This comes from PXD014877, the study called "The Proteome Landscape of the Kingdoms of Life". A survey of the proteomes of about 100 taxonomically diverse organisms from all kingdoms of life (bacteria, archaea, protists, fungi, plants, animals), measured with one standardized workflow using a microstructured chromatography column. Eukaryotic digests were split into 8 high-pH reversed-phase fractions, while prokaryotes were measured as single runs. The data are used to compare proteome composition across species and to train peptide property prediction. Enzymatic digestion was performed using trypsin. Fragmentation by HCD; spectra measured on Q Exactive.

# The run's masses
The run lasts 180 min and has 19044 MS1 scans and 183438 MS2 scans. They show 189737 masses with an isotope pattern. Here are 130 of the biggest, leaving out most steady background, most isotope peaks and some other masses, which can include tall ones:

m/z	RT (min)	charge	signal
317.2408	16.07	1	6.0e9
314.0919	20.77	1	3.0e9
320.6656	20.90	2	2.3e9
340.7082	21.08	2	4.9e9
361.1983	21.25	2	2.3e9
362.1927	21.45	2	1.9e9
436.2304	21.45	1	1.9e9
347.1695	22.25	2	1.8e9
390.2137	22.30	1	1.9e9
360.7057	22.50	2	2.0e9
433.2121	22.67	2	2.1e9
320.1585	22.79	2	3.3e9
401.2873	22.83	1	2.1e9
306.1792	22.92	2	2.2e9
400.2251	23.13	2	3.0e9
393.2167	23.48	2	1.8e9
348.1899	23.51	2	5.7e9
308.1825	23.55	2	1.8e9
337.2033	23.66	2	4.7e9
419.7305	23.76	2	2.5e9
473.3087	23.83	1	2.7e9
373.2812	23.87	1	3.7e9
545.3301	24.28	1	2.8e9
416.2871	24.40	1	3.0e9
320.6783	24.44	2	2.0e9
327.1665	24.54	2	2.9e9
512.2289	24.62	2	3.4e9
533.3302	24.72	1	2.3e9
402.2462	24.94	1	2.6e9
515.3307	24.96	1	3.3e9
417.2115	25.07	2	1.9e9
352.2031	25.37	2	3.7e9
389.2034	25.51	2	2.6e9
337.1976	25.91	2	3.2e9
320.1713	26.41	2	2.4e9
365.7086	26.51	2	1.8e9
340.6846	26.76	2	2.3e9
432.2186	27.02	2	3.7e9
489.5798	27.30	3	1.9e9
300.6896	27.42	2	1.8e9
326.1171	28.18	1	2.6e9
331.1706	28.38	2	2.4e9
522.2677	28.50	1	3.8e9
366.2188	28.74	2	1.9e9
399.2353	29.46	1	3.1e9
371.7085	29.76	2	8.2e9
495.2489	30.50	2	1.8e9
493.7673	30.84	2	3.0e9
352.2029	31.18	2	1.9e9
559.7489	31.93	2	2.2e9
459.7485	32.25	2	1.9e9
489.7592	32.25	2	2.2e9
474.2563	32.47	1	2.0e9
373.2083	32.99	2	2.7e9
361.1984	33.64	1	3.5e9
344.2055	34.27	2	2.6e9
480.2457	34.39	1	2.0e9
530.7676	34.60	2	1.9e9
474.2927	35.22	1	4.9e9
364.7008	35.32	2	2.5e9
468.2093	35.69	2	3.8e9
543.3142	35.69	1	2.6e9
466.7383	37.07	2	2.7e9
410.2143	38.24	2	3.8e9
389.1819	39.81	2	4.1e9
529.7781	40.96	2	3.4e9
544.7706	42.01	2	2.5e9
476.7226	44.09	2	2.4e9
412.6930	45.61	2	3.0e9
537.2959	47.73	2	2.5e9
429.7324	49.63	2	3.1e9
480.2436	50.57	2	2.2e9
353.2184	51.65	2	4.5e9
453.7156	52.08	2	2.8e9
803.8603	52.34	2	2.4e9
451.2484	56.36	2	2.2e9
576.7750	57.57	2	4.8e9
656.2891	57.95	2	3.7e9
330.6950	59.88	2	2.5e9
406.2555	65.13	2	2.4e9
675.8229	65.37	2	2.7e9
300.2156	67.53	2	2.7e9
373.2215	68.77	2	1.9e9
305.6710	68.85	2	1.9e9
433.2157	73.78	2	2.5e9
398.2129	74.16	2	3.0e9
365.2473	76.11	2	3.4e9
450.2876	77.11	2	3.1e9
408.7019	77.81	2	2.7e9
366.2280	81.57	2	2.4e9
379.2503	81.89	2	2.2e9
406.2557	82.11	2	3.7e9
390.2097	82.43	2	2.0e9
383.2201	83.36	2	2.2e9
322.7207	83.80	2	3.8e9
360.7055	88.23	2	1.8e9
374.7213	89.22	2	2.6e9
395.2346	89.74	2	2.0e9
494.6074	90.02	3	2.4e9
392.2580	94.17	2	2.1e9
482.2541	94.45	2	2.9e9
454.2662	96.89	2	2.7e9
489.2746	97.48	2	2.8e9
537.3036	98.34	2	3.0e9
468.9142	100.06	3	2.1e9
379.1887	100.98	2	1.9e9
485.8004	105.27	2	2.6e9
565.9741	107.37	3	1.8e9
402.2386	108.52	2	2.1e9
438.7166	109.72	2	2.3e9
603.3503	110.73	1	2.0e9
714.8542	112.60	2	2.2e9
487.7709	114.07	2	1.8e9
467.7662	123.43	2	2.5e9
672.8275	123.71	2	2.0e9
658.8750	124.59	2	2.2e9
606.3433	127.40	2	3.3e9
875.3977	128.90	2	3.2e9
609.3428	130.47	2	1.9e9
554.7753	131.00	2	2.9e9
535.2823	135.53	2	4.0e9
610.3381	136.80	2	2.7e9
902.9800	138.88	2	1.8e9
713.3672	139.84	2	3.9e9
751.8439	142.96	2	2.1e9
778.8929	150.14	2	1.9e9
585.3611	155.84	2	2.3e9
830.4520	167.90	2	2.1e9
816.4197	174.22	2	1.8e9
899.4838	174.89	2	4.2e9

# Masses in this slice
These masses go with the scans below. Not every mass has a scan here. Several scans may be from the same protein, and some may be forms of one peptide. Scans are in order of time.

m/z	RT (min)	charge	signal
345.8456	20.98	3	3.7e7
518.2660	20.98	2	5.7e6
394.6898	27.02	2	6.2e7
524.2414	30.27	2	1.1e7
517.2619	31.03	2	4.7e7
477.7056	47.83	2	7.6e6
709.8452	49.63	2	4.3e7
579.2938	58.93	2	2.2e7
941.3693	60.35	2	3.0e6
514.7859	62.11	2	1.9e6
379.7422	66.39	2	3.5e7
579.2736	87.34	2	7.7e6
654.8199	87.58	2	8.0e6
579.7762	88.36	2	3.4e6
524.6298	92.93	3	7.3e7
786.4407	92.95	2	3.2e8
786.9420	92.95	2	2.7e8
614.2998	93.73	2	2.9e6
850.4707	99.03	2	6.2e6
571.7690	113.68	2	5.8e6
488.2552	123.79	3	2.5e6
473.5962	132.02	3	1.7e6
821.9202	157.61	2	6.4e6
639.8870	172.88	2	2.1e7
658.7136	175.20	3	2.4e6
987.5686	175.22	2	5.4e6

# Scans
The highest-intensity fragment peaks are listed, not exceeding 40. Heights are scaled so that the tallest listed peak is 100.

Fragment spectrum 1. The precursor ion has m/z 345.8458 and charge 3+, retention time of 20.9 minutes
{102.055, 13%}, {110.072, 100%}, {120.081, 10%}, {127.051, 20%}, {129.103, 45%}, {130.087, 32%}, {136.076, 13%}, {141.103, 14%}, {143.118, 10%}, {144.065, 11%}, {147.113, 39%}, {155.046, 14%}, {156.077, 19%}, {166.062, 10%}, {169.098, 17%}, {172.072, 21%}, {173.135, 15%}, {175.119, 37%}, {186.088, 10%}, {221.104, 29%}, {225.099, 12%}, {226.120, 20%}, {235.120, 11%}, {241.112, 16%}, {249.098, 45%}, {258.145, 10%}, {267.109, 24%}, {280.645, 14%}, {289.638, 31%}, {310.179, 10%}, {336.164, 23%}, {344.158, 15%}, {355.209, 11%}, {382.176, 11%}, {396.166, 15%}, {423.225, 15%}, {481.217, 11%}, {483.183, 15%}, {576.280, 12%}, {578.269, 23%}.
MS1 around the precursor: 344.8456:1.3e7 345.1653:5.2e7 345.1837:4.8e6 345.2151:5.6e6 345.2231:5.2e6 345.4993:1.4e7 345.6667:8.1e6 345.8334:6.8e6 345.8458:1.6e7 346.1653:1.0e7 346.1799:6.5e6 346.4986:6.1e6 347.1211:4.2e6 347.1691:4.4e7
Annotated peaks: 102.055 = immonium E; 110.072 = immonium H; 129.103 = y1-H2O; 130.087 = y1-NH3; 147.113 = y1; 225.099 = b2; 355.209 = y3; 483.183 = b4
Top hit: HSEEVVHAK
Confidence: 95%
Protein: Pericentriolar material 1 protein (PCM1, Q8AV28)

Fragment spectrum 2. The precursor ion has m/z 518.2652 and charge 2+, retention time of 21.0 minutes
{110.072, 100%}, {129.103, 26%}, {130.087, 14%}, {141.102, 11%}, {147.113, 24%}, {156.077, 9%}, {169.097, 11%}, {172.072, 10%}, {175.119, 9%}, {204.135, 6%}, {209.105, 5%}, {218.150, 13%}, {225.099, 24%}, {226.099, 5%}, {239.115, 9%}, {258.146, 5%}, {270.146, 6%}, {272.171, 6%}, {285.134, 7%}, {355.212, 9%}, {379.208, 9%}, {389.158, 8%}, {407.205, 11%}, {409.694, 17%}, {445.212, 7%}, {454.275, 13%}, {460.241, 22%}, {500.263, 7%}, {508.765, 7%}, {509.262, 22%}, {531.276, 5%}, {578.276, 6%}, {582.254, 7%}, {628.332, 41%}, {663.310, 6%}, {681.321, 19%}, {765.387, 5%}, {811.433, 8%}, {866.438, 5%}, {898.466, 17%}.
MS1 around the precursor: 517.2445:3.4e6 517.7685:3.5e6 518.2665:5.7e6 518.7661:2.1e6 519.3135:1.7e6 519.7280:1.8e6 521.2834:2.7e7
The same neutral mass as scan 1, in a different charge state and at about the same time. Recurring here: that scan's b2, y1 and y3.
Annotated peaks: 110.072 = immonium H; 129.103 = y1-H2O; 130.087 = y1-NH3; 147.113 = y1; 209.105 = int. HA; 218.150 = y2; 225.099 = b2; 355.212 = y3; 409.694 = b7^2; 445.212 = b8^2; 454.275 = y4; 509.262 = prec-H2O^2; 582.254 = b5; 663.310 = b6-H2O; 681.321 = b6; 811.433 = y7; 898.466 = y8
Top hit: HSEEVVHAK
Confidence: 99%
Protein: Pericentriolar material 1 protein (PCM1, Q8AV28)

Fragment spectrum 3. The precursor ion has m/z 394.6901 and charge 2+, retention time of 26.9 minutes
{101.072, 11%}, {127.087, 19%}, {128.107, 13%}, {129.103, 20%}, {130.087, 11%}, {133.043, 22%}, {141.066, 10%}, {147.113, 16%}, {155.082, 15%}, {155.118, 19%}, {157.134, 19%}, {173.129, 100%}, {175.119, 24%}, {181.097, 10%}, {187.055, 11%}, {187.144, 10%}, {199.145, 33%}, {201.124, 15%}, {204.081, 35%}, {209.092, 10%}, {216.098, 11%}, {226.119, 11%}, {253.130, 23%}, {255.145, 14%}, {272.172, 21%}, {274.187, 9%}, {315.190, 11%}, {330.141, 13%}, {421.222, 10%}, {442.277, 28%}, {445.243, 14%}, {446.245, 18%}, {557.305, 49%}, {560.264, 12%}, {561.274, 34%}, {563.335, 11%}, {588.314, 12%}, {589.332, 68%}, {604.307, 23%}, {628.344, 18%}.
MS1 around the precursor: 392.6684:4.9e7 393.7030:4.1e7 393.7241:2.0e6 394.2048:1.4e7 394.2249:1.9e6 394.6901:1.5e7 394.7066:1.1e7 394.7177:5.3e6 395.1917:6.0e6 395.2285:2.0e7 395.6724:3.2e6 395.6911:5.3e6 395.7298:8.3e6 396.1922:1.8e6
Annotated peaks: 133.043 = a1; 175.119 = y1; 204.081 = a2; 255.145 = y2-NH3; 272.172 = y2; 442.277 = y4; 557.305 = y5; 628.344 = y6
Top hit: C[+57.0215]ADAVPR
Confidence: 99%
Protein: DNA polymerase delta subunit 3 (POLD3, Q5ZK28)

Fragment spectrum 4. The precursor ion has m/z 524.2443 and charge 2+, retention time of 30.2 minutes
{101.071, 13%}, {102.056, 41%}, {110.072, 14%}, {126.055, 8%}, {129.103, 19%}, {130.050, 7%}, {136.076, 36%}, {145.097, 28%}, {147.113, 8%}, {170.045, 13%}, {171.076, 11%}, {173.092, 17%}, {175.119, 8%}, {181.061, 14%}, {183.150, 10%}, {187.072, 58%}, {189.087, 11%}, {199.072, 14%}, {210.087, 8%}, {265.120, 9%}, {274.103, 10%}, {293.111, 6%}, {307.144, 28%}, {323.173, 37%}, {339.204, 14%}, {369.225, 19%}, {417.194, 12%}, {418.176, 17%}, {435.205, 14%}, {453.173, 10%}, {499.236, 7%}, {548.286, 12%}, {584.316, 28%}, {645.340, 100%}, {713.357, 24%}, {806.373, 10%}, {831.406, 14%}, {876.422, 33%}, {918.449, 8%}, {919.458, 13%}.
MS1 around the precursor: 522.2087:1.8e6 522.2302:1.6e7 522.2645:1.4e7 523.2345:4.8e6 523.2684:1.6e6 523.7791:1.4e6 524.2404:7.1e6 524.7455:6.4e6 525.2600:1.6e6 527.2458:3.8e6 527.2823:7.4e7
Annotated peaks: 101.071 = immonium Q; 102.056 = a1; 129.103 = y1-H2O; 147.113 = y1; 187.072 = int. GE; 189.087 = a2; 199.072 = b2-H2O; 274.103 = b3; 307.144 = y2; 323.173 = y5^2; 339.204 = int. PLQ; 417.194 = y3-H2O; 418.176 = y3-NH3; 435.205 = y3; 499.236 = int. PLQC[+57.0215]; 548.286 = y4; 645.340 = y5; 831.406 = y7; 918.449 = y8
Top hit: ESGEPLQC[+57.0215]K
Confidence: 99%
Protein: Pericentriolar material 1 protein (PCM1, Q8AV28)

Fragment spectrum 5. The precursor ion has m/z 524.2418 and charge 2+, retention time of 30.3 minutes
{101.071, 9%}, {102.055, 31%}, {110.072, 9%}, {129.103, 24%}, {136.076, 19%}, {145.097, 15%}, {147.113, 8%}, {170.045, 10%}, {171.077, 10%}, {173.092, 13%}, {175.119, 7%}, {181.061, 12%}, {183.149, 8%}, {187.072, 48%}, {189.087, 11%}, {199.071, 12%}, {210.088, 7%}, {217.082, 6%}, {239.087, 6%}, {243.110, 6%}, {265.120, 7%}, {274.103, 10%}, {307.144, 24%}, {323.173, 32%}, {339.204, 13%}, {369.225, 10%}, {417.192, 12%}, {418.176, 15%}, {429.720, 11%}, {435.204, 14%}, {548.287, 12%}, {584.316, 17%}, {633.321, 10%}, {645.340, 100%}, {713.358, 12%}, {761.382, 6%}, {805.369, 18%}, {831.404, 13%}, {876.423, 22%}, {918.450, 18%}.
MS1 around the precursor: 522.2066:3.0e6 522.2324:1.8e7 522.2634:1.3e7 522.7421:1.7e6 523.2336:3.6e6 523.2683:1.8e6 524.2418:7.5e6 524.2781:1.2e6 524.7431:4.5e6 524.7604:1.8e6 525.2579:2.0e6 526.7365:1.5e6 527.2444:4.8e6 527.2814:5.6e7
The same precursor as scan 4 and at about the same time. Shared peaks include scan 4's b3, y1, y2, y3, y4, y5, y5^2 and y7.
Annotated peaks: 101.071 = immonium Q; 102.055 = a1; 129.103 = y1-H2O; 147.113 = y1; 187.072 = int. GE; 189.087 = a2; 199.071 = b2-H2O; 217.082 = b2; 274.103 = b3; 307.144 = y2; 323.173 = y5^2; 339.204 = int. PLQ; 417.192 = y3-H2O; 418.176 = y3-NH3; 435.204 = y3; 548.287 = y4; 645.340 = y5; 831.404 = y7
Top hit: ESGEPLQC[+57.0215]K
Confidence: 99%
Protein: Pericentriolar material 1 protein (PCM1, Q8AV28)

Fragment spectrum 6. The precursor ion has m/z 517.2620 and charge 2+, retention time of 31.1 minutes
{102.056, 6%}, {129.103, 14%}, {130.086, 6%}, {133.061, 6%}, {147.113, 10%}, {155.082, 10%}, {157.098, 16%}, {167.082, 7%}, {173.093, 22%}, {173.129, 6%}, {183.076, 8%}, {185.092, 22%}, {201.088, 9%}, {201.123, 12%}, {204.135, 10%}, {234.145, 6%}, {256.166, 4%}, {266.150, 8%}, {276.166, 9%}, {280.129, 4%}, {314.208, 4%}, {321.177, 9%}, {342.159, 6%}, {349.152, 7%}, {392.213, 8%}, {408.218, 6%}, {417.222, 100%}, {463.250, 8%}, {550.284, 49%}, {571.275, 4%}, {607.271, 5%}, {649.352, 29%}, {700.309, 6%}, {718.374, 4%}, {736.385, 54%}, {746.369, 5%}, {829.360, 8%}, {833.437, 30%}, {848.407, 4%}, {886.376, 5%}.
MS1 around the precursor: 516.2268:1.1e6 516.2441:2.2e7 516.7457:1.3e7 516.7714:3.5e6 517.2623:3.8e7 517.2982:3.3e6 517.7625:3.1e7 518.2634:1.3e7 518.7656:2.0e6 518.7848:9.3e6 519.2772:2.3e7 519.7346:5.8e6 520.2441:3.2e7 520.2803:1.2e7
Annotated peaks: 102.056 = a1; 129.103 = y1-H2O; 130.086 = y1-NH3; 147.113 = y1; 157.098 = int. PS-CO; 167.082 = int. PS-H2O; 173.093 = a2; 183.076 = b2-H2O; 185.092 = int. PS; 201.088 = b2; 234.145 = y2; 280.129 = b3-H2O; 321.177 = y3; 392.213 = y4; 408.218 = y9-H2O^2; 417.222 = y9^2; 463.250 = y5; 550.284 = y6; 571.275 = b6; 649.352 = y7; 718.374 = y8-H2O; 736.385 = y8; 833.437 = y9
Top hit: EAPSVSAASSK
Confidence: 99%
Protein: DNA polymerase delta subunit 3 (POLD3, Q5ZK28)

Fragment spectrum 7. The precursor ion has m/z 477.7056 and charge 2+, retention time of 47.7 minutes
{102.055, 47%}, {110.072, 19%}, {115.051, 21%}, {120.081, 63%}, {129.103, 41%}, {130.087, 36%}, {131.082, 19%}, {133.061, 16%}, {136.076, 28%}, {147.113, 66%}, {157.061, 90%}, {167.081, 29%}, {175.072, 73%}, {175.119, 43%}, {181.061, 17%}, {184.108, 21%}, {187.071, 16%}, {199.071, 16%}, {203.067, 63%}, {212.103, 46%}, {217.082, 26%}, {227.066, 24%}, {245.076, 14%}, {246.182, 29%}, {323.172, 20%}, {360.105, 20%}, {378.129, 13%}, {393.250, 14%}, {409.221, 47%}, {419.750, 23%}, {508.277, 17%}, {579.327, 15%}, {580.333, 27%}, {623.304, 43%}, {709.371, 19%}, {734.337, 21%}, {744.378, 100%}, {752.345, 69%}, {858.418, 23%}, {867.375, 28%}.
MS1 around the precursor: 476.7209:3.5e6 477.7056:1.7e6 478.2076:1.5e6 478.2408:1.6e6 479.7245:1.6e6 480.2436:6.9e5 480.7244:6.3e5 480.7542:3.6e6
Annotated peaks: 102.055 = immonium E; 120.081 = immonium F; 129.103 = y1-H2O; 130.087 = y1-NH3; 147.113 = y1; 175.072 = a2; 203.067 = b2; 246.182 = y2; 360.105 = int. DED; 378.129 = int. DDF; 393.250 = y3; 508.277 = y4; 623.304 = y5; 734.337 = y6-H2O; 752.345 = y6; 867.375 = y7
Top hit: SDEDDFVK
Confidence: 99%
Protein: Pericentriolar material 1 protein (PCM1, Q8AV28)

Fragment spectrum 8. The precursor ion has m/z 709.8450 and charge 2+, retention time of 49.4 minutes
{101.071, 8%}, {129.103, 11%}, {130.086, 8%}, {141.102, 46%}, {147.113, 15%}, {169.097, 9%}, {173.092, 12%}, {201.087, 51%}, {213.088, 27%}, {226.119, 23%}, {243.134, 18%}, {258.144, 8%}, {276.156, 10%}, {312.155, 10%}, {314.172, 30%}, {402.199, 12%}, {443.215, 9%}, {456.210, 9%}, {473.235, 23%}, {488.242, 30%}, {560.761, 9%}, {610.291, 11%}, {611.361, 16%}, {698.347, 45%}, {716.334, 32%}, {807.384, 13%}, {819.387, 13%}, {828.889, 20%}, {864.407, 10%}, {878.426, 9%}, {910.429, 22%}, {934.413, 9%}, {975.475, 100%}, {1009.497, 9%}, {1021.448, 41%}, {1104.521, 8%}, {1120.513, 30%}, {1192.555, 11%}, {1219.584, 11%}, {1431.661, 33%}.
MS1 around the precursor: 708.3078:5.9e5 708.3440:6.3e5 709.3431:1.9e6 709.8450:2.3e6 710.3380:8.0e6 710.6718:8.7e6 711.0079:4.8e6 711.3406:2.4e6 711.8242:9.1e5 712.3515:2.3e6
Annotated peaks: 129.103 = y1-H2O; 130.086 = y1-NH3; 141.102 = int. PA-CO; 147.113 = y1; 169.097 = int. PA; 173.092 = a2; 201.087 = b2; 243.134 = int. EL; 314.172 = b3; 402.199 = y5-NH3; 443.215 = b4; 473.235 = y6-NH3; 488.242 = y11^2; 807.384 = y9; 878.426 = y10; 975.475 = y11; 1104.521 = y12
Top hit: AELEPASTEASAGGK selected as M+1
Confidence: 99%
Protein: DNA polymerase delta subunit 3 (POLD3, Q5ZK28)

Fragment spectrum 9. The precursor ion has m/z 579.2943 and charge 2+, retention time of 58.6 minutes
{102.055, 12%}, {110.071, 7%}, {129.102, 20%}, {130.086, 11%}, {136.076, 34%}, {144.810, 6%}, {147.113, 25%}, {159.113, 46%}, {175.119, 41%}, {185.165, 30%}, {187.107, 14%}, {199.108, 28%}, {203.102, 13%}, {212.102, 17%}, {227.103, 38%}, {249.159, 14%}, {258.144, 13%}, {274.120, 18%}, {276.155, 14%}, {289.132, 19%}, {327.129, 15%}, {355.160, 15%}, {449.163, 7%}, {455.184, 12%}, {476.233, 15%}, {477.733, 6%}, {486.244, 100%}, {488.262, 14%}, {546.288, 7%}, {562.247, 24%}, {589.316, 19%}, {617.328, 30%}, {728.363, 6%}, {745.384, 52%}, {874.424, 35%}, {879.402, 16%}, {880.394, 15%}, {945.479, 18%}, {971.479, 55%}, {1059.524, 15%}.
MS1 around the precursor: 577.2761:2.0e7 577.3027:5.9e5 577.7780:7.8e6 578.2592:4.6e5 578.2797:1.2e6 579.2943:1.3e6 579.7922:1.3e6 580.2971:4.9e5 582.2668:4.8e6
Annotated peaks: 102.055 = immonium E; 159.113 = a2; 175.119 = y1; 187.107 = b2; 199.108 = int. PE-CO; 227.103 = int. PE; 355.160 = int. PEQ; 477.733 = y8-NH3^2; 486.244 = y8^2; 546.288 = y4; 617.328 = y5; 728.363 = y6-NH3; 745.384 = y6; 874.424 = y7; 971.479 = y8
Top hit: SVPEQAELER
Confidence: 99%
Protein: Pericentriolar material 1 protein (PCM1, Q8AV28)

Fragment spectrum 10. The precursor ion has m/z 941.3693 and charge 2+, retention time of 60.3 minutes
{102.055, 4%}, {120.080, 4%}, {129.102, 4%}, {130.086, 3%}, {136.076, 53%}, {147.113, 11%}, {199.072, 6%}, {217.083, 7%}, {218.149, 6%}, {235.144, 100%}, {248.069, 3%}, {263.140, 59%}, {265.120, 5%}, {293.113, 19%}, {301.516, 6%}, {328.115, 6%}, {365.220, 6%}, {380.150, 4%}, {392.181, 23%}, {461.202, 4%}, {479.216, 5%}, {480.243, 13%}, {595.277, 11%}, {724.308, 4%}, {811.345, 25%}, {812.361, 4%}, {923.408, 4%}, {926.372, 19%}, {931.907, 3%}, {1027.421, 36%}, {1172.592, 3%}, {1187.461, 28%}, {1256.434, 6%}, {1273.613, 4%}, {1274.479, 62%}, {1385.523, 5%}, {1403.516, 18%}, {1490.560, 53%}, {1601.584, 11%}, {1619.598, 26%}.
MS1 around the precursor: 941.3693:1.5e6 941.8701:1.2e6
Annotated peaks: 102.055 = immonium E; 120.080 = immonium F; 129.102 = y1-H2O; 130.086 = y1-NH3; 136.076 = immonium Y; 147.113 = y1; 199.072 = int. ES-H2O; 217.083 = int. ES; 218.149 = y2; 235.144 = a2; 248.069 = int. SC[+57.0215]; 263.140 = b2; 265.120 = int. YE-CO; 293.113 = int. YE; 365.220 = y3; 392.181 = b3; 461.202 = b4-H2O; 479.216 = b4; 480.243 = y4; 595.277 = y5; 724.308 = y6; 811.345 = y7; 926.372 = y8; 1027.421 = y9; 1187.461 = y10; 1274.479 = y11; 1385.523 = y12-H2O; 1403.516 = y12; 1490.560 = y13; 1601.584 = y14-H2O; 1619.598 = y14
Top hit: VYESESC[+57.0215]TDSEDDFAK
Confidence: 99%
Protein: DNA polymerase delta subunit 3 (POLD3, Q5ZK28)

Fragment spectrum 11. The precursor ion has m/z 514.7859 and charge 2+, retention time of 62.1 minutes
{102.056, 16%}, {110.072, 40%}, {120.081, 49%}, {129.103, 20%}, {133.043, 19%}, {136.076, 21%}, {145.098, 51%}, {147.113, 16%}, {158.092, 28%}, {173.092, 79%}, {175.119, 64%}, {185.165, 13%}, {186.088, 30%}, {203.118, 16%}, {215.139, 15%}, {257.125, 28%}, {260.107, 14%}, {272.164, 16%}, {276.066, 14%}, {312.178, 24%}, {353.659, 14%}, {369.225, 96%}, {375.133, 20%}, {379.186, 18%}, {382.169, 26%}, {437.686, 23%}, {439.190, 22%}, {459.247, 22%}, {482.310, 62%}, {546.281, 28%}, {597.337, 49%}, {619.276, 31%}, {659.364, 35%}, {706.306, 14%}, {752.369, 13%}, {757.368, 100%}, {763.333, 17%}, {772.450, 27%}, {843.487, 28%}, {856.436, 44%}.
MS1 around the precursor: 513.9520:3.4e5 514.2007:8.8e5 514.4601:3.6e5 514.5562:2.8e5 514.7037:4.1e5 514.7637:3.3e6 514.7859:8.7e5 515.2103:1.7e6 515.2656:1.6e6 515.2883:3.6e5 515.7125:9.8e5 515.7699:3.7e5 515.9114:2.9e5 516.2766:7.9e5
Annotated peaks: 110.072 = immonium H; 136.076 = immonium Y; 158.092 = a2; 175.119 = y1; 186.088 = b2; 257.125 = b3; 312.178 = y2; 546.281 = y4; 659.364 = y5; 772.450 = y6; 843.487 = y7
Top hit: NAALLAYHR
Confidence: 99%
Protein: Prenylcysteine oxidase 1 (PCYOX1, A0A8V0Z6I7)

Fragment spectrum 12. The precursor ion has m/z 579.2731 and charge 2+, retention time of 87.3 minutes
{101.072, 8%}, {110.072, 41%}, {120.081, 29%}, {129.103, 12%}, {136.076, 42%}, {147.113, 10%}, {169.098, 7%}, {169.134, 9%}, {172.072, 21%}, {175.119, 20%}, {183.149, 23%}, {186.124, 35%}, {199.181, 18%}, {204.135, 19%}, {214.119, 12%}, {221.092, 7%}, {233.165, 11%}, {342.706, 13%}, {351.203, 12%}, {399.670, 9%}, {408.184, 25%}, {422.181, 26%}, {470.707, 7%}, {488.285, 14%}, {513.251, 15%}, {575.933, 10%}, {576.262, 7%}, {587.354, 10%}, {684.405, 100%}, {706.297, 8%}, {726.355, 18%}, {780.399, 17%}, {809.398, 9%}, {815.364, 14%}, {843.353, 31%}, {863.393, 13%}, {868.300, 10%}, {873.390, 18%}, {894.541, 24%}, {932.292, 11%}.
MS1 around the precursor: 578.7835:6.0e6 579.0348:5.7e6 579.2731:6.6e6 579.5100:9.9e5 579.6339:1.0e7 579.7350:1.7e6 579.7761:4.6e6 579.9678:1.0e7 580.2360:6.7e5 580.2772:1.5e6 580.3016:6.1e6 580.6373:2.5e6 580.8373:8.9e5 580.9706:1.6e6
Annotated peaks: 120.081 = immonium F; 129.103 = y1-H2O; 147.113 = y1; 172.072 = b2; 186.124 = y2-H2O; 204.135 = y2; 351.203 = y3; 726.355 = y6; 809.398 = y7-CH4SO; 873.390 = y7
Top hit: GNIM[+15.9949]NNFFGK
Confidence: 99%
Protein: DNA polymerase delta subunit 3 (POLD3, Q5ZK28)

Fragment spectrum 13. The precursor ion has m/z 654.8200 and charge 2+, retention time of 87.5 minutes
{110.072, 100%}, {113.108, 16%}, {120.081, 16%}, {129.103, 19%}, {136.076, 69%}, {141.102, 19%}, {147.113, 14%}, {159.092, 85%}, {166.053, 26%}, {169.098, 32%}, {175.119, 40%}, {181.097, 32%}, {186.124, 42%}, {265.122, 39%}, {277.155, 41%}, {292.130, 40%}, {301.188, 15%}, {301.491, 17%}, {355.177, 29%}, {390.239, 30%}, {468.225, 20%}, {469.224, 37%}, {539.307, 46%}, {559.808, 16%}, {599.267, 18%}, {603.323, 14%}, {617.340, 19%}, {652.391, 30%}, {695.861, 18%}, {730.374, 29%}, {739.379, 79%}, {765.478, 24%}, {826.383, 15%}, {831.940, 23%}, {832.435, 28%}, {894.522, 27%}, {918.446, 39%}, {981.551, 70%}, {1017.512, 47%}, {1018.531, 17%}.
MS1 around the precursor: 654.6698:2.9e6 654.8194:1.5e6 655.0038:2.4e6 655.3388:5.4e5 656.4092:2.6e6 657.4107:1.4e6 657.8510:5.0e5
Annotated peaks: nothing assigned
Top hit: unidentified

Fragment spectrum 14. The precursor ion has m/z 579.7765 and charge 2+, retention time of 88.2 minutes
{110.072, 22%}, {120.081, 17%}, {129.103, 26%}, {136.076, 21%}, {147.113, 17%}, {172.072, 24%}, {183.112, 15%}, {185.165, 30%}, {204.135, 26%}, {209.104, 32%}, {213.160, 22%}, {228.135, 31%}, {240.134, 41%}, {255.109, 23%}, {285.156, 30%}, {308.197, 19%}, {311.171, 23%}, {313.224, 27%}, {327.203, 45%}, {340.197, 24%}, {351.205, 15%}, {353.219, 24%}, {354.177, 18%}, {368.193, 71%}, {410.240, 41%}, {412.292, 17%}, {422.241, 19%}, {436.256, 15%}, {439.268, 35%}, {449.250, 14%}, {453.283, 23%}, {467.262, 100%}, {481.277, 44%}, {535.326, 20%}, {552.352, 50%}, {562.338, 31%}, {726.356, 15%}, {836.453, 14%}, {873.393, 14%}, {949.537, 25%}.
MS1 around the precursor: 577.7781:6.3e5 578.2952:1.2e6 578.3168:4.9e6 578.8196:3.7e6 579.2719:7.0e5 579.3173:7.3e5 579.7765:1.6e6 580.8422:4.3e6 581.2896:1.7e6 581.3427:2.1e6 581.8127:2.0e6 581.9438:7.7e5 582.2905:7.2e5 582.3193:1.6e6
Annotated peaks: 120.081 = immonium F; 129.103 = y1-H2O; 147.113 = y1; 172.072 = b2; 204.135 = y2; 285.156 = b3; 351.205 = y3; 368.193 = b4-CH4SO; 726.356 = y6; 873.393 = y7
Top hit: GNIM[+15.9949]NNFFGK selected as M+1
Confidence: 90%
Protein: DNA polymerase delta subunit 3 (POLD3, Q5ZK28)

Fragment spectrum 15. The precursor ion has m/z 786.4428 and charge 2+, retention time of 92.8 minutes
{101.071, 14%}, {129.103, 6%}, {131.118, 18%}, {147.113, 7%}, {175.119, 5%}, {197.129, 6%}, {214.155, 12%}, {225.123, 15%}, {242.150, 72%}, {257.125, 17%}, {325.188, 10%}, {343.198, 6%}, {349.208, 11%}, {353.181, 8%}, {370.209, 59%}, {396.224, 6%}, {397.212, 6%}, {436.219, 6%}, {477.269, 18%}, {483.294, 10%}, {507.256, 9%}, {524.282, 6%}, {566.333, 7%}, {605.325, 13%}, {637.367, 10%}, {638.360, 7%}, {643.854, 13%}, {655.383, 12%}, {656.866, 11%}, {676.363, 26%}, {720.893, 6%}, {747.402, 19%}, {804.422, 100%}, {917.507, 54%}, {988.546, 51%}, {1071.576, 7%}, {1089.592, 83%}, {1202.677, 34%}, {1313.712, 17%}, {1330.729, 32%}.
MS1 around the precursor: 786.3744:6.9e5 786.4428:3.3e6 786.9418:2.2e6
Annotated peaks: 101.071 = immonium Q; 129.103 = y1-H2O; 147.113 = y1; 214.155 = a2; 225.123 = b2-NH3; 242.150 = b2; 257.125 = int. QQ; 325.188 = int. QLT-H2O; 343.198 = int. QLT; 349.208 = y3; 353.181 = b3-NH3; 370.209 = b3; 477.269 = y5; 483.294 = b4; 566.333 = b5-H2O; 605.325 = y6; 637.367 = b6-H2O; 655.383 = b6; 656.866 = y14-H2O^2; 676.363 = y7; 720.893 = y15-H2O^2; 747.402 = y8; 804.422 = y9; 917.507 = y10; 988.546 = y11; 1071.576 = y12-H2O; 1089.592 = y12; 1202.677 = y13; 1313.712 = y14-NH3; 1330.729 = y14
Top hit: IQQLTALGAAQGATTK
Confidence: 99%
Protein: Prefoldin subunit 5 (PFDN5, A0A1D5NXK7)

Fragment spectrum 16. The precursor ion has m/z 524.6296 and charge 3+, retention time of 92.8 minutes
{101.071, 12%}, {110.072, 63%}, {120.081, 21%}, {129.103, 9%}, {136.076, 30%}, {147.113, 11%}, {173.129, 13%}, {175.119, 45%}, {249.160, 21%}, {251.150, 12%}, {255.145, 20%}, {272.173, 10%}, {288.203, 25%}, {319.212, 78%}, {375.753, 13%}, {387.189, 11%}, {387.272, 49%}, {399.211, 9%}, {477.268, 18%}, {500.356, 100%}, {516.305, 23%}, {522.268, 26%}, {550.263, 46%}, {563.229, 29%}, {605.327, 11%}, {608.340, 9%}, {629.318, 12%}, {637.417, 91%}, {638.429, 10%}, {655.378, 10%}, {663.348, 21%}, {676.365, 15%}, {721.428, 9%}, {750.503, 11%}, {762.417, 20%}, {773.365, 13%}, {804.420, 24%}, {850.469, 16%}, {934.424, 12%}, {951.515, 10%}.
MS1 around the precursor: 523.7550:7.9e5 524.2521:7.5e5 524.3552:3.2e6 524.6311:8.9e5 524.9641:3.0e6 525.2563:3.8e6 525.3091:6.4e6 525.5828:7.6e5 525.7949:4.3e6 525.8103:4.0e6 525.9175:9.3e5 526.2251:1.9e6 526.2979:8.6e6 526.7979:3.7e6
Same neutral mass as scan 15, in a different charge state and at about the same time. Shared peaks include that scan's b6, y1, y5, y6, y7 and y9.
Annotated peaks: 101.071 = immonium Q; 129.103 = y1-H2O; 147.113 = y1; 477.268 = y5; 605.327 = y6; 655.378 = b6; 676.365 = y7; 804.420 = y9
Top hit: IQQLTALGAAQGATTK
Confidence: 90%
Protein: Prefoldin subunit 5 (PFDN5, A0A1D5NXK7)

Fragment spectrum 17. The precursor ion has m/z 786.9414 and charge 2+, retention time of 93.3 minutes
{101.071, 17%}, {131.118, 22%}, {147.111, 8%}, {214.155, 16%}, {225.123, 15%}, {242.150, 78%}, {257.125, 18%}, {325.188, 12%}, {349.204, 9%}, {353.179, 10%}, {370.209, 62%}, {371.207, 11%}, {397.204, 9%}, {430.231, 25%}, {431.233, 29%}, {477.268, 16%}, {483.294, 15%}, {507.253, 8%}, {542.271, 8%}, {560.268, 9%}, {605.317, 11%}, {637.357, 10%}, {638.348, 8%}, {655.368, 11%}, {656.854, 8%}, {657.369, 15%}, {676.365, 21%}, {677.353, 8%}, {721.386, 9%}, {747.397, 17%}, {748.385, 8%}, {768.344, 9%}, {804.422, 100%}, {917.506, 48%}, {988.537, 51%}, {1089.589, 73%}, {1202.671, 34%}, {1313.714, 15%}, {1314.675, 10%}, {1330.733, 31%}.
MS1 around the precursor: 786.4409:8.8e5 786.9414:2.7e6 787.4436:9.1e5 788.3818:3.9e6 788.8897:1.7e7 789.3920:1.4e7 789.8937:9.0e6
Annotated peaks: 101.071 = immonium Q; 147.111 = y1; 214.155 = a2; 225.123 = b2-NH3; 242.150 = b2; 257.125 = int. QQ; 349.204 = y3; 353.179 = b3-NH3; 370.209 = b3; 477.268 = y5; 483.294 = b4; 605.317 = y6; 637.357 = b6-H2O; 638.348 = b6-NH3; 655.368 = b6; 656.854 = y14-H2O^2; 657.369 = y14-NH3^2; 676.365 = y7; 721.386 = y15-NH3^2; 747.397 = y8; 804.422 = y9; 917.506 = y10; 988.537 = y11; 1089.589 = y12; 1202.671 = y13; 1313.714 = y14-NH3; 1330.733 = y14
Top hit: IQQLTALGAAQGATTK selected as M+1
Confidence: 99%
Protein: Prefoldin subunit 5 (PFDN5, A0A1D5NXK7)

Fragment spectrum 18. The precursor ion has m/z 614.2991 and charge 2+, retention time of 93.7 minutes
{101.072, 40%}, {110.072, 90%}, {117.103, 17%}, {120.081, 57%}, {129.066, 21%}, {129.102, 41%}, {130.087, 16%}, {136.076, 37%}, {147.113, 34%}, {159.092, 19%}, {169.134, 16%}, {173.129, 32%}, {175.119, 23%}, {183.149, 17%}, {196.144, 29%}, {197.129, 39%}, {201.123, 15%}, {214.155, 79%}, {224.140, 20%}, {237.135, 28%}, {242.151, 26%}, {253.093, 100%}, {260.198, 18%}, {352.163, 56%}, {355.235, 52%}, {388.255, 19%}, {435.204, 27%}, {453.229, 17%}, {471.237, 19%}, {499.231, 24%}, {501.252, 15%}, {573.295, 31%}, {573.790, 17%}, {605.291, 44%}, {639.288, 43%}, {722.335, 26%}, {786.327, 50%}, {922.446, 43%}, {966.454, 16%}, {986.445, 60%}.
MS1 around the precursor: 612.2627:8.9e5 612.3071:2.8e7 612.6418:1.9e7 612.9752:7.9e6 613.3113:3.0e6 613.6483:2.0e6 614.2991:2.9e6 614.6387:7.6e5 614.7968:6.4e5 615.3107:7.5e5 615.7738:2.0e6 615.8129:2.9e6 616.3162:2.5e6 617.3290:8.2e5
Annotated peaks: 101.072 = a1; 120.081 = immonium F; 129.102 = y1-H2O; 130.087 = y1-NH3; 147.113 = y1; 214.155 = a2; 224.140 = b2-H2O; 242.151 = b2; 435.204 = y3; 605.291 = prec-H2O^2; 639.288 = y5; 722.335 = y6-CH4SO; 786.327 = y6; 922.446 = y8-CH4SO; 986.445 = y8
Top hit: QISIM[+15.9949]GFC[+57.0215]QK
Confidence: 99%
Protein: DNA polymerase delta subunit 3 (POLD3, Q5ZK28)

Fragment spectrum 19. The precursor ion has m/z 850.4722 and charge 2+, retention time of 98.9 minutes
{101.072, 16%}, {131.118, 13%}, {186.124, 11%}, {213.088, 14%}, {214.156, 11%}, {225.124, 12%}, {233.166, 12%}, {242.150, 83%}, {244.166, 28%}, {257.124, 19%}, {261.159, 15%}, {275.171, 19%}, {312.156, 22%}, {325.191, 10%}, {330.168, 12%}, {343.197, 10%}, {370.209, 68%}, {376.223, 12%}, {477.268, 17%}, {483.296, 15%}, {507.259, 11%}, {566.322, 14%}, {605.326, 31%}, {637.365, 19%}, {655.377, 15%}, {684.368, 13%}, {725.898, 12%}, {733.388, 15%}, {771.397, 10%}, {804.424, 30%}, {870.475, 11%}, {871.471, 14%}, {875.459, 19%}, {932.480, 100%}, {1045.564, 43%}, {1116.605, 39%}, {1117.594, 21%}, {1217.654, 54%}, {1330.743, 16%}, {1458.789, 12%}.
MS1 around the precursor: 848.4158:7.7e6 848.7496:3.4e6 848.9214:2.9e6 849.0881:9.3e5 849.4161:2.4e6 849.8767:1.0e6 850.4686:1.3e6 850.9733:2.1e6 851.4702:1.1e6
Against scan 15, this peptide measures about 128.06 Da heavier. The peaks in common include scan 15's b2, b3, b4 and b6. Moved by the same mass: scan 15's y1 to 275.171 (y2 here), y3 to 477.268 (y4 here), y5 to 605.326 (y6 here), y6 to 733.388 (y7 here), y7 to 804.424 (y8 here).
Annotated peaks: 101.072 = immonium Q; 214.156 = a2; 225.124 = b2-NH3; 242.150 = b2; 257.124 = int. QQ; 275.171 = y2; 343.197 = int. QLT; 370.209 = b3; 376.223 = y3; 477.268 = y4; 483.296 = b4; 566.322 = b5-H2O; 605.326 = y6; 637.365 = b6-H2O; 655.377 = b6; 733.388 = y7; 804.424 = y8; 875.459 = y9; 932.480 = y10; 1045.564 = y11; 1116.605 = y12; 1217.654 = y13; 1330.743 = y14; 1458.789 = y15
Top hit: IQQLTALGAAQGATTK[+57.0215]A
Confidence: 75%
Protein: Prefoldin subunit 5 (PFDN5, A0A1D5NXK7), if the peptide is right

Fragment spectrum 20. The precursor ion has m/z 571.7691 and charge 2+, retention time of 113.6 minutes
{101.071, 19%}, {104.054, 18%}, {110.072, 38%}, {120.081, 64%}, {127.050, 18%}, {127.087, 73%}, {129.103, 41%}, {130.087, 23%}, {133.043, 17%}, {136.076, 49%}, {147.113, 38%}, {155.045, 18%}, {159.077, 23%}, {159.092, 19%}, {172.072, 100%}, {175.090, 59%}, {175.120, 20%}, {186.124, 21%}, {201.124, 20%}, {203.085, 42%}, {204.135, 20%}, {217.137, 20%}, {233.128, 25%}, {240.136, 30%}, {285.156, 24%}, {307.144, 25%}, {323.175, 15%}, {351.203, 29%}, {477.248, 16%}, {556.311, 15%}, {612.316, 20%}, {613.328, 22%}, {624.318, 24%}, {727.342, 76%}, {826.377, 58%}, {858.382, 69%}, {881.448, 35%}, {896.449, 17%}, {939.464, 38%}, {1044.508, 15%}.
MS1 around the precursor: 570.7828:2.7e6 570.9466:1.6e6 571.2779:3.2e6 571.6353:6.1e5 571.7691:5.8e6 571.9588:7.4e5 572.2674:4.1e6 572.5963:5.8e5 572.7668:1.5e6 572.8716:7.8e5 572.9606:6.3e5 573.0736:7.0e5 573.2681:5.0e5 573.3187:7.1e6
Relative to scan 12, this peptide measures about 15.01 Da lighter. Recurring here: scan 12's b2, y1, y2 and y3. Moved by the same mass: that scan's y7 to 858.382.
Annotated peaks: 104.054 = immonium M; 120.081 = immonium F; 129.103 = y1-H2O; 130.087 = y1-NH3; 147.113 = y1; 155.045 = b2-NH3; 172.072 = b2; 186.124 = y2-H2O; 204.135 = y2; 285.156 = b3; 351.203 = y3; 612.316 = y5; 727.342 = y6; 858.382 = y7
Top hit: GNIMN[+0.9840]NFFGK
Confidence: 95%
Protein: DNA polymerase delta subunit 3 (POLD3, Q5ZK28)

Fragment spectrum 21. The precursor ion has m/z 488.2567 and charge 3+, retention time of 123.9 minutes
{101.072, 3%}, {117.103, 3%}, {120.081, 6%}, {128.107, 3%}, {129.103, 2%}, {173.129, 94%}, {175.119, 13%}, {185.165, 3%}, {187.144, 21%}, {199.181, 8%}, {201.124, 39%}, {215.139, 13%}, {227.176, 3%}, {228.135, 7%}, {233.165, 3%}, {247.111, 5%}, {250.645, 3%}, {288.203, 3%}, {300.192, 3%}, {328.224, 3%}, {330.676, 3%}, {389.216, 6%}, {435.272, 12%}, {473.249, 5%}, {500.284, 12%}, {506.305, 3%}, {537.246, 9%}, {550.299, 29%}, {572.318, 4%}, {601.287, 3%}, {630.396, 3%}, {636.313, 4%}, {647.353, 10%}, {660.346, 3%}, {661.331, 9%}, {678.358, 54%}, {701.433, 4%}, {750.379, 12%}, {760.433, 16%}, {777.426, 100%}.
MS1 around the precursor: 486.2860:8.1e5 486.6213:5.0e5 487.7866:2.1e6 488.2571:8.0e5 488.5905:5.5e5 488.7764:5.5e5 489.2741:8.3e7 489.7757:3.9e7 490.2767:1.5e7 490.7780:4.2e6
Annotated peaks: nothing assigned
Top hit: no peptide assigned

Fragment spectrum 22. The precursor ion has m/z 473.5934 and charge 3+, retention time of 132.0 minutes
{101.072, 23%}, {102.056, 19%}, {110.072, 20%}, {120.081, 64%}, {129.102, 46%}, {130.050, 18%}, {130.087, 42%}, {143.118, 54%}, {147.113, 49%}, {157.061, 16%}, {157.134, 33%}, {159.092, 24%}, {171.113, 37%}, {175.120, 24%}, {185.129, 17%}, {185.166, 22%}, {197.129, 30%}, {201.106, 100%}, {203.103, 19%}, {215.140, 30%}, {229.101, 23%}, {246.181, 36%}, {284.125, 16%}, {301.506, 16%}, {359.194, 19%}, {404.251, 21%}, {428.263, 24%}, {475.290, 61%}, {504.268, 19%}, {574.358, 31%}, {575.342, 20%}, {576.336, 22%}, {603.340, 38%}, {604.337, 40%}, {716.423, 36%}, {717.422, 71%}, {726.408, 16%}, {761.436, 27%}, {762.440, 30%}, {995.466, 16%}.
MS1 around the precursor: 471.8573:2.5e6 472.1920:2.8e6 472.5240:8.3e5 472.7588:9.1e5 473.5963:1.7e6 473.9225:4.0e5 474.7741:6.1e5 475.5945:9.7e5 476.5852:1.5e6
Annotated peaks: 102.056 = a1; 129.102 = y1-H2O; 130.087 = y1-NH3; 147.113 = y1; 215.140 = a2; 246.181 = y2; 359.194 = int. STVA; 404.251 = y4; 475.290 = y5; 574.358 = y6; 762.440 = y8
Top hit: ELAETISTVAASVK
Confidence: 90%
Protein: Pericentriolar material 1 protein (PCM1, Q8AV28)

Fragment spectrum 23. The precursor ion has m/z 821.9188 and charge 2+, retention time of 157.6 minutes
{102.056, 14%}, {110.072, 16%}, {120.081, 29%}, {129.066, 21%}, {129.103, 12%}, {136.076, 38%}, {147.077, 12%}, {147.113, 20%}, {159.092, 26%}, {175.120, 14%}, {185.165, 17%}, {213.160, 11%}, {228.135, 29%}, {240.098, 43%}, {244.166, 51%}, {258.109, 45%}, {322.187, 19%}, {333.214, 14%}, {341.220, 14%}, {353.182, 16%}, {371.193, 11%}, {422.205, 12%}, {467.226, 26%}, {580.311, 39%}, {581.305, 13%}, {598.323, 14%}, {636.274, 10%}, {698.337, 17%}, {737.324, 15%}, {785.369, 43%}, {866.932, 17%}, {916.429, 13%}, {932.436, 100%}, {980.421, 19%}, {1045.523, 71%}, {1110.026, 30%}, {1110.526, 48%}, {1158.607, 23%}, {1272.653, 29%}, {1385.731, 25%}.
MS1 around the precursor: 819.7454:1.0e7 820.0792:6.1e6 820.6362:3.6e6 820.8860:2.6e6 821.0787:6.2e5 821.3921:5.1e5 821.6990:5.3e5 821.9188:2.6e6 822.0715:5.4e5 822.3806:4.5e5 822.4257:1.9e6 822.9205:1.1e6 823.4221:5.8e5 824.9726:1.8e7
Annotated peaks: 102.056 = a1; 120.081 = immonium F; 129.103 = y1-H2O; 136.076 = immonium Y; 147.113 = y1; 228.135 = int. LN; 240.098 = b2-H2O; 258.109 = b2; 333.214 = y3; 341.220 = int. LNL; 353.182 = b3-H2O; 371.193 = b3; 467.226 = b4-H2O; 580.311 = b5-H2O; 598.323 = b5; 698.337 = y6; 785.369 = y7; 932.436 = y8; 1045.523 = y9; 1158.607 = y10; 1272.653 = y11; 1385.731 = y12
Top hit: EQLNLLFSSYDSVK
Confidence: 99%
Protein: Prenylcysteine oxidase 1 (PCYOX1, A0A8V0Z6I7)

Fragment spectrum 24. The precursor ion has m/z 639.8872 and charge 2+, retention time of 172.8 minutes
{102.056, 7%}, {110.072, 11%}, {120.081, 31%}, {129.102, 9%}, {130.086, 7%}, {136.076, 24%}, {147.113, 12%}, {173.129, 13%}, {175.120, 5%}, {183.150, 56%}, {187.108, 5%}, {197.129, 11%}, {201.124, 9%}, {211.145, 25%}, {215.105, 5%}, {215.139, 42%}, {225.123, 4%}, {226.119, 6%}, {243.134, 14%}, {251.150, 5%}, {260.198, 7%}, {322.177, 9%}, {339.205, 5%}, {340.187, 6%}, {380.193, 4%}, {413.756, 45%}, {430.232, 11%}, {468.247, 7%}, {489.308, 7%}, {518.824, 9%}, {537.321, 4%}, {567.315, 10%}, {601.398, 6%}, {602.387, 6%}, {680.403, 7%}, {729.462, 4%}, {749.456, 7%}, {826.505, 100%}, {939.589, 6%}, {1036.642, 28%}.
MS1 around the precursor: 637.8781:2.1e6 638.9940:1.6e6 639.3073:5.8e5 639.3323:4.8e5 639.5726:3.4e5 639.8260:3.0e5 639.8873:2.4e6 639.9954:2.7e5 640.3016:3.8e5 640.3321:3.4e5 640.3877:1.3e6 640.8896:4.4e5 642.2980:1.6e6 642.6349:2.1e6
Annotated peaks: 102.056 = a1; 129.102 = y1-H2O; 130.086 = y1-NH3; 147.113 = y1; 183.150 = int. LP-CO; 211.145 = int. LP; 215.139 = a2; 225.123 = b2-H2O; 226.119 = int. PQ; 243.134 = b2; 260.198 = y2; 322.177 = b3-H2O; 339.205 = int. LPQ; 340.187 = b3; 413.756 = y7^2; 468.247 = int. PQLE; 518.824 = y9^2; 567.315 = int. PQLEV; 601.398 = y5; 680.403 = int. PQLEVL; 826.505 = y7; 939.589 = y8; 1036.642 = y9
Top hit: ELPLPQLEVLK
Confidence: 99%
Protein: Prefoldin subunit 5 (PFDN5, A0A1D5NXK7)

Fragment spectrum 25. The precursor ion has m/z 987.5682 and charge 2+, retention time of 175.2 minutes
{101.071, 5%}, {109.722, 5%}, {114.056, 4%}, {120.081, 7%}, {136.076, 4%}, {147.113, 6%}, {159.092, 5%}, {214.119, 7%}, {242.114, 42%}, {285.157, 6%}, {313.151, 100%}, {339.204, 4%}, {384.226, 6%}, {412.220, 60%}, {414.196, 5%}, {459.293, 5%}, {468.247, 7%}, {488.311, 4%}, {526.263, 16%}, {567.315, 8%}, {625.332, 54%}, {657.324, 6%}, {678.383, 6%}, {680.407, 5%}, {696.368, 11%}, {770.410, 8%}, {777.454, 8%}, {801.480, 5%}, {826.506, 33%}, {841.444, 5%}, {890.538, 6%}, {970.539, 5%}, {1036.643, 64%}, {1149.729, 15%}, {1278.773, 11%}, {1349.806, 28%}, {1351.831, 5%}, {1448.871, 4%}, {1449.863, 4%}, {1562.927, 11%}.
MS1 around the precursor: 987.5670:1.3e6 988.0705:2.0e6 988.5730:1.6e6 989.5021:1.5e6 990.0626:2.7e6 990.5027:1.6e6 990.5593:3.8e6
Relative to scan 24, this peptide measures about 695.36 Da heavier. Recurring here: scan 24's y1, y7 and y9.
Annotated peaks: 101.071 = immonium Q; 114.056 = b1; 147.113 = y1; 214.119 = a2; 242.114 = b2; 285.157 = a3; 313.151 = b3; 339.204 = int. LPQ; 384.226 = a4; 412.220 = b4; 414.196 = int. NVAE; 468.247 = int. PQLE; 488.311 = y4; 526.263 = b5; 567.315 = int. PQLEV; 625.332 = b6; 678.383 = int. PLPQLE; 696.368 = b7; 826.506 = y7; 1036.643 = y9; 1149.729 = y10; 1278.773 = y11; 1349.806 = y12; 1448.871 = y13; 1449.863 = y13 iso1; 1562.927 = y14
Top hit: [+42.0106]-AQAVNVAELPLPQLEVLK
Confidence: 99%
Protein: Prefoldin subunit 5 (PFDN5, A0A1D5NXK7)

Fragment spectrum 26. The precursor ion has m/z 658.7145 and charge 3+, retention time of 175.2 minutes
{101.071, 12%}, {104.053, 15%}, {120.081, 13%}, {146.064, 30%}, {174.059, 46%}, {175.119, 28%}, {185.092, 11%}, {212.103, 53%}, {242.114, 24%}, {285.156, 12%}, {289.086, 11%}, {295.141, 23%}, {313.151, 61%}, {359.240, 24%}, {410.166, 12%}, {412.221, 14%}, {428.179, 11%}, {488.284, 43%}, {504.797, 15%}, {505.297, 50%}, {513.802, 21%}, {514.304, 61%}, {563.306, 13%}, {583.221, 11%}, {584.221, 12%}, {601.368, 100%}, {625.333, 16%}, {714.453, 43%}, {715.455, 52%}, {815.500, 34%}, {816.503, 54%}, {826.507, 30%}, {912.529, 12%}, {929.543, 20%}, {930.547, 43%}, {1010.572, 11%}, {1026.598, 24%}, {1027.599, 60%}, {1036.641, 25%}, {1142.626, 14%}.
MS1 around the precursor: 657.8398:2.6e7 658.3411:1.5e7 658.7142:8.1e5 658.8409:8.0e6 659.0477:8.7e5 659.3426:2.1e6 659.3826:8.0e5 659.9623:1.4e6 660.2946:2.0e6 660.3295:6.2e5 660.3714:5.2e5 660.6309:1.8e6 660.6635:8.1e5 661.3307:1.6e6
Same neutral mass as scan 25, in a different charge state and at about the same time. The peaks in common include that scan's b2, b3, b4, b6, y7 and y9.
Annotated peaks: 101.071 = immonium Q; 242.114 = b2; 285.156 = a3; 295.141 = b3-H2O; 313.151 = b3; 412.221 = b4; 625.333 = b6; 826.507 = y7; 1036.641 = y9
Top hit: [+42.0106]-AQAVNVAELPLPQLEVLK
Confidence: 90%
Protein: Prefoldin subunit 5 (PFDN5, A0A1D5NXK7)

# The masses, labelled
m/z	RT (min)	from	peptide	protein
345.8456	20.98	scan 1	HSEEVVHAK	PCM1
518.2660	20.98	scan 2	HSEEVVHAK	PCM1
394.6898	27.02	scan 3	C[+57.0215]ADAVPR	POLD3
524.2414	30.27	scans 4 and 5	ESGEPLQC[+57.0215]K	PCM1
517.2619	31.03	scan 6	EAPSVSAASSK	POLD3
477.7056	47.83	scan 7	SDEDDFVK	PCM1
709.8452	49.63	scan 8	AELEPASTEASAGGK selected as M+1	POLD3
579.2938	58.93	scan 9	SVPEQAELER	PCM1
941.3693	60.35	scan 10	VYESESC[+57.0215]TDSEDDFAK	POLD3
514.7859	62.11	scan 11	NAALLAYHR	PCYOX1
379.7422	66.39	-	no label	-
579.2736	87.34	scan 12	GNIM[+15.9949]NNFFGK	POLD3
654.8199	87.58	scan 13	no label	-
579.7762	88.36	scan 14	GNIM[+15.9949]NNFFGK selected as M+1	POLD3
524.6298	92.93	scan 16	IQQLTALGAAQGATTK	PFDN5
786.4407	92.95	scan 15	IQQLTALGAAQGATTK	PFDN5
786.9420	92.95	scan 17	IQQLTALGAAQGATTK selected as M+1	PFDN5
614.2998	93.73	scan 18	QISIM[+15.9949]GFC[+57.0215]QK	POLD3
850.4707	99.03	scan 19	IQQLTALGAAQGATTK[+57.0215]A (uncertain)	PFDN5, if the peptide is right
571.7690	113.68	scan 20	GNIMN[+0.9840]NFFGK	POLD3
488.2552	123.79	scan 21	no label	-
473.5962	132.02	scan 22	ELAETISTVAASVK	PCM1
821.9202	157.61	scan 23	EQLNLLFSSYDSVK	PCYOX1
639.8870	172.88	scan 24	ELPLPQLEVLK	PFDN5
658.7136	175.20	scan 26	[+42.0106]-AQAVNVAELPLPQLEVLK	PFDN5
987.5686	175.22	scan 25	[+42.0106]-AQAVNVAELPLPQLEVLK	PFDN5

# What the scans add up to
- Scans 1, 2, 4, 5, 7, 9 and 22: 5 peptides of Pericentriolar material 1 protein (PCM1, Q8AV28). These scans cover residues 93-102, 131-139, 762-775, 1243-1251 and 1835-1842 of its 1904 residues.
- Scans 3, 6, 8, 10, 12, 14, 18 and 20: 6 peptides of DNA polymerase delta subunit 3 (POLD3, Q5ZK28). These scans cover residues 137-143, 214-224, 229-238, 358-372, 398-413 and 451-460 of its 461 residues.
- Scans 11 and 23: 2 peptides of Prenylcysteine oxidase 1 (PCYOX1, A0A8V0Z6I7). These scans cover residues 413-426 and 473-481 of its 502 residues.
- Scans 15, 16, 17, 24, 25 and 26: 3 peptides of Prefoldin subunit 5 (PFDN5, A0A1D5NXK7). These scans cover residues 2-19 and 139-154 of its 155 residues. Scan 19 may belong here too.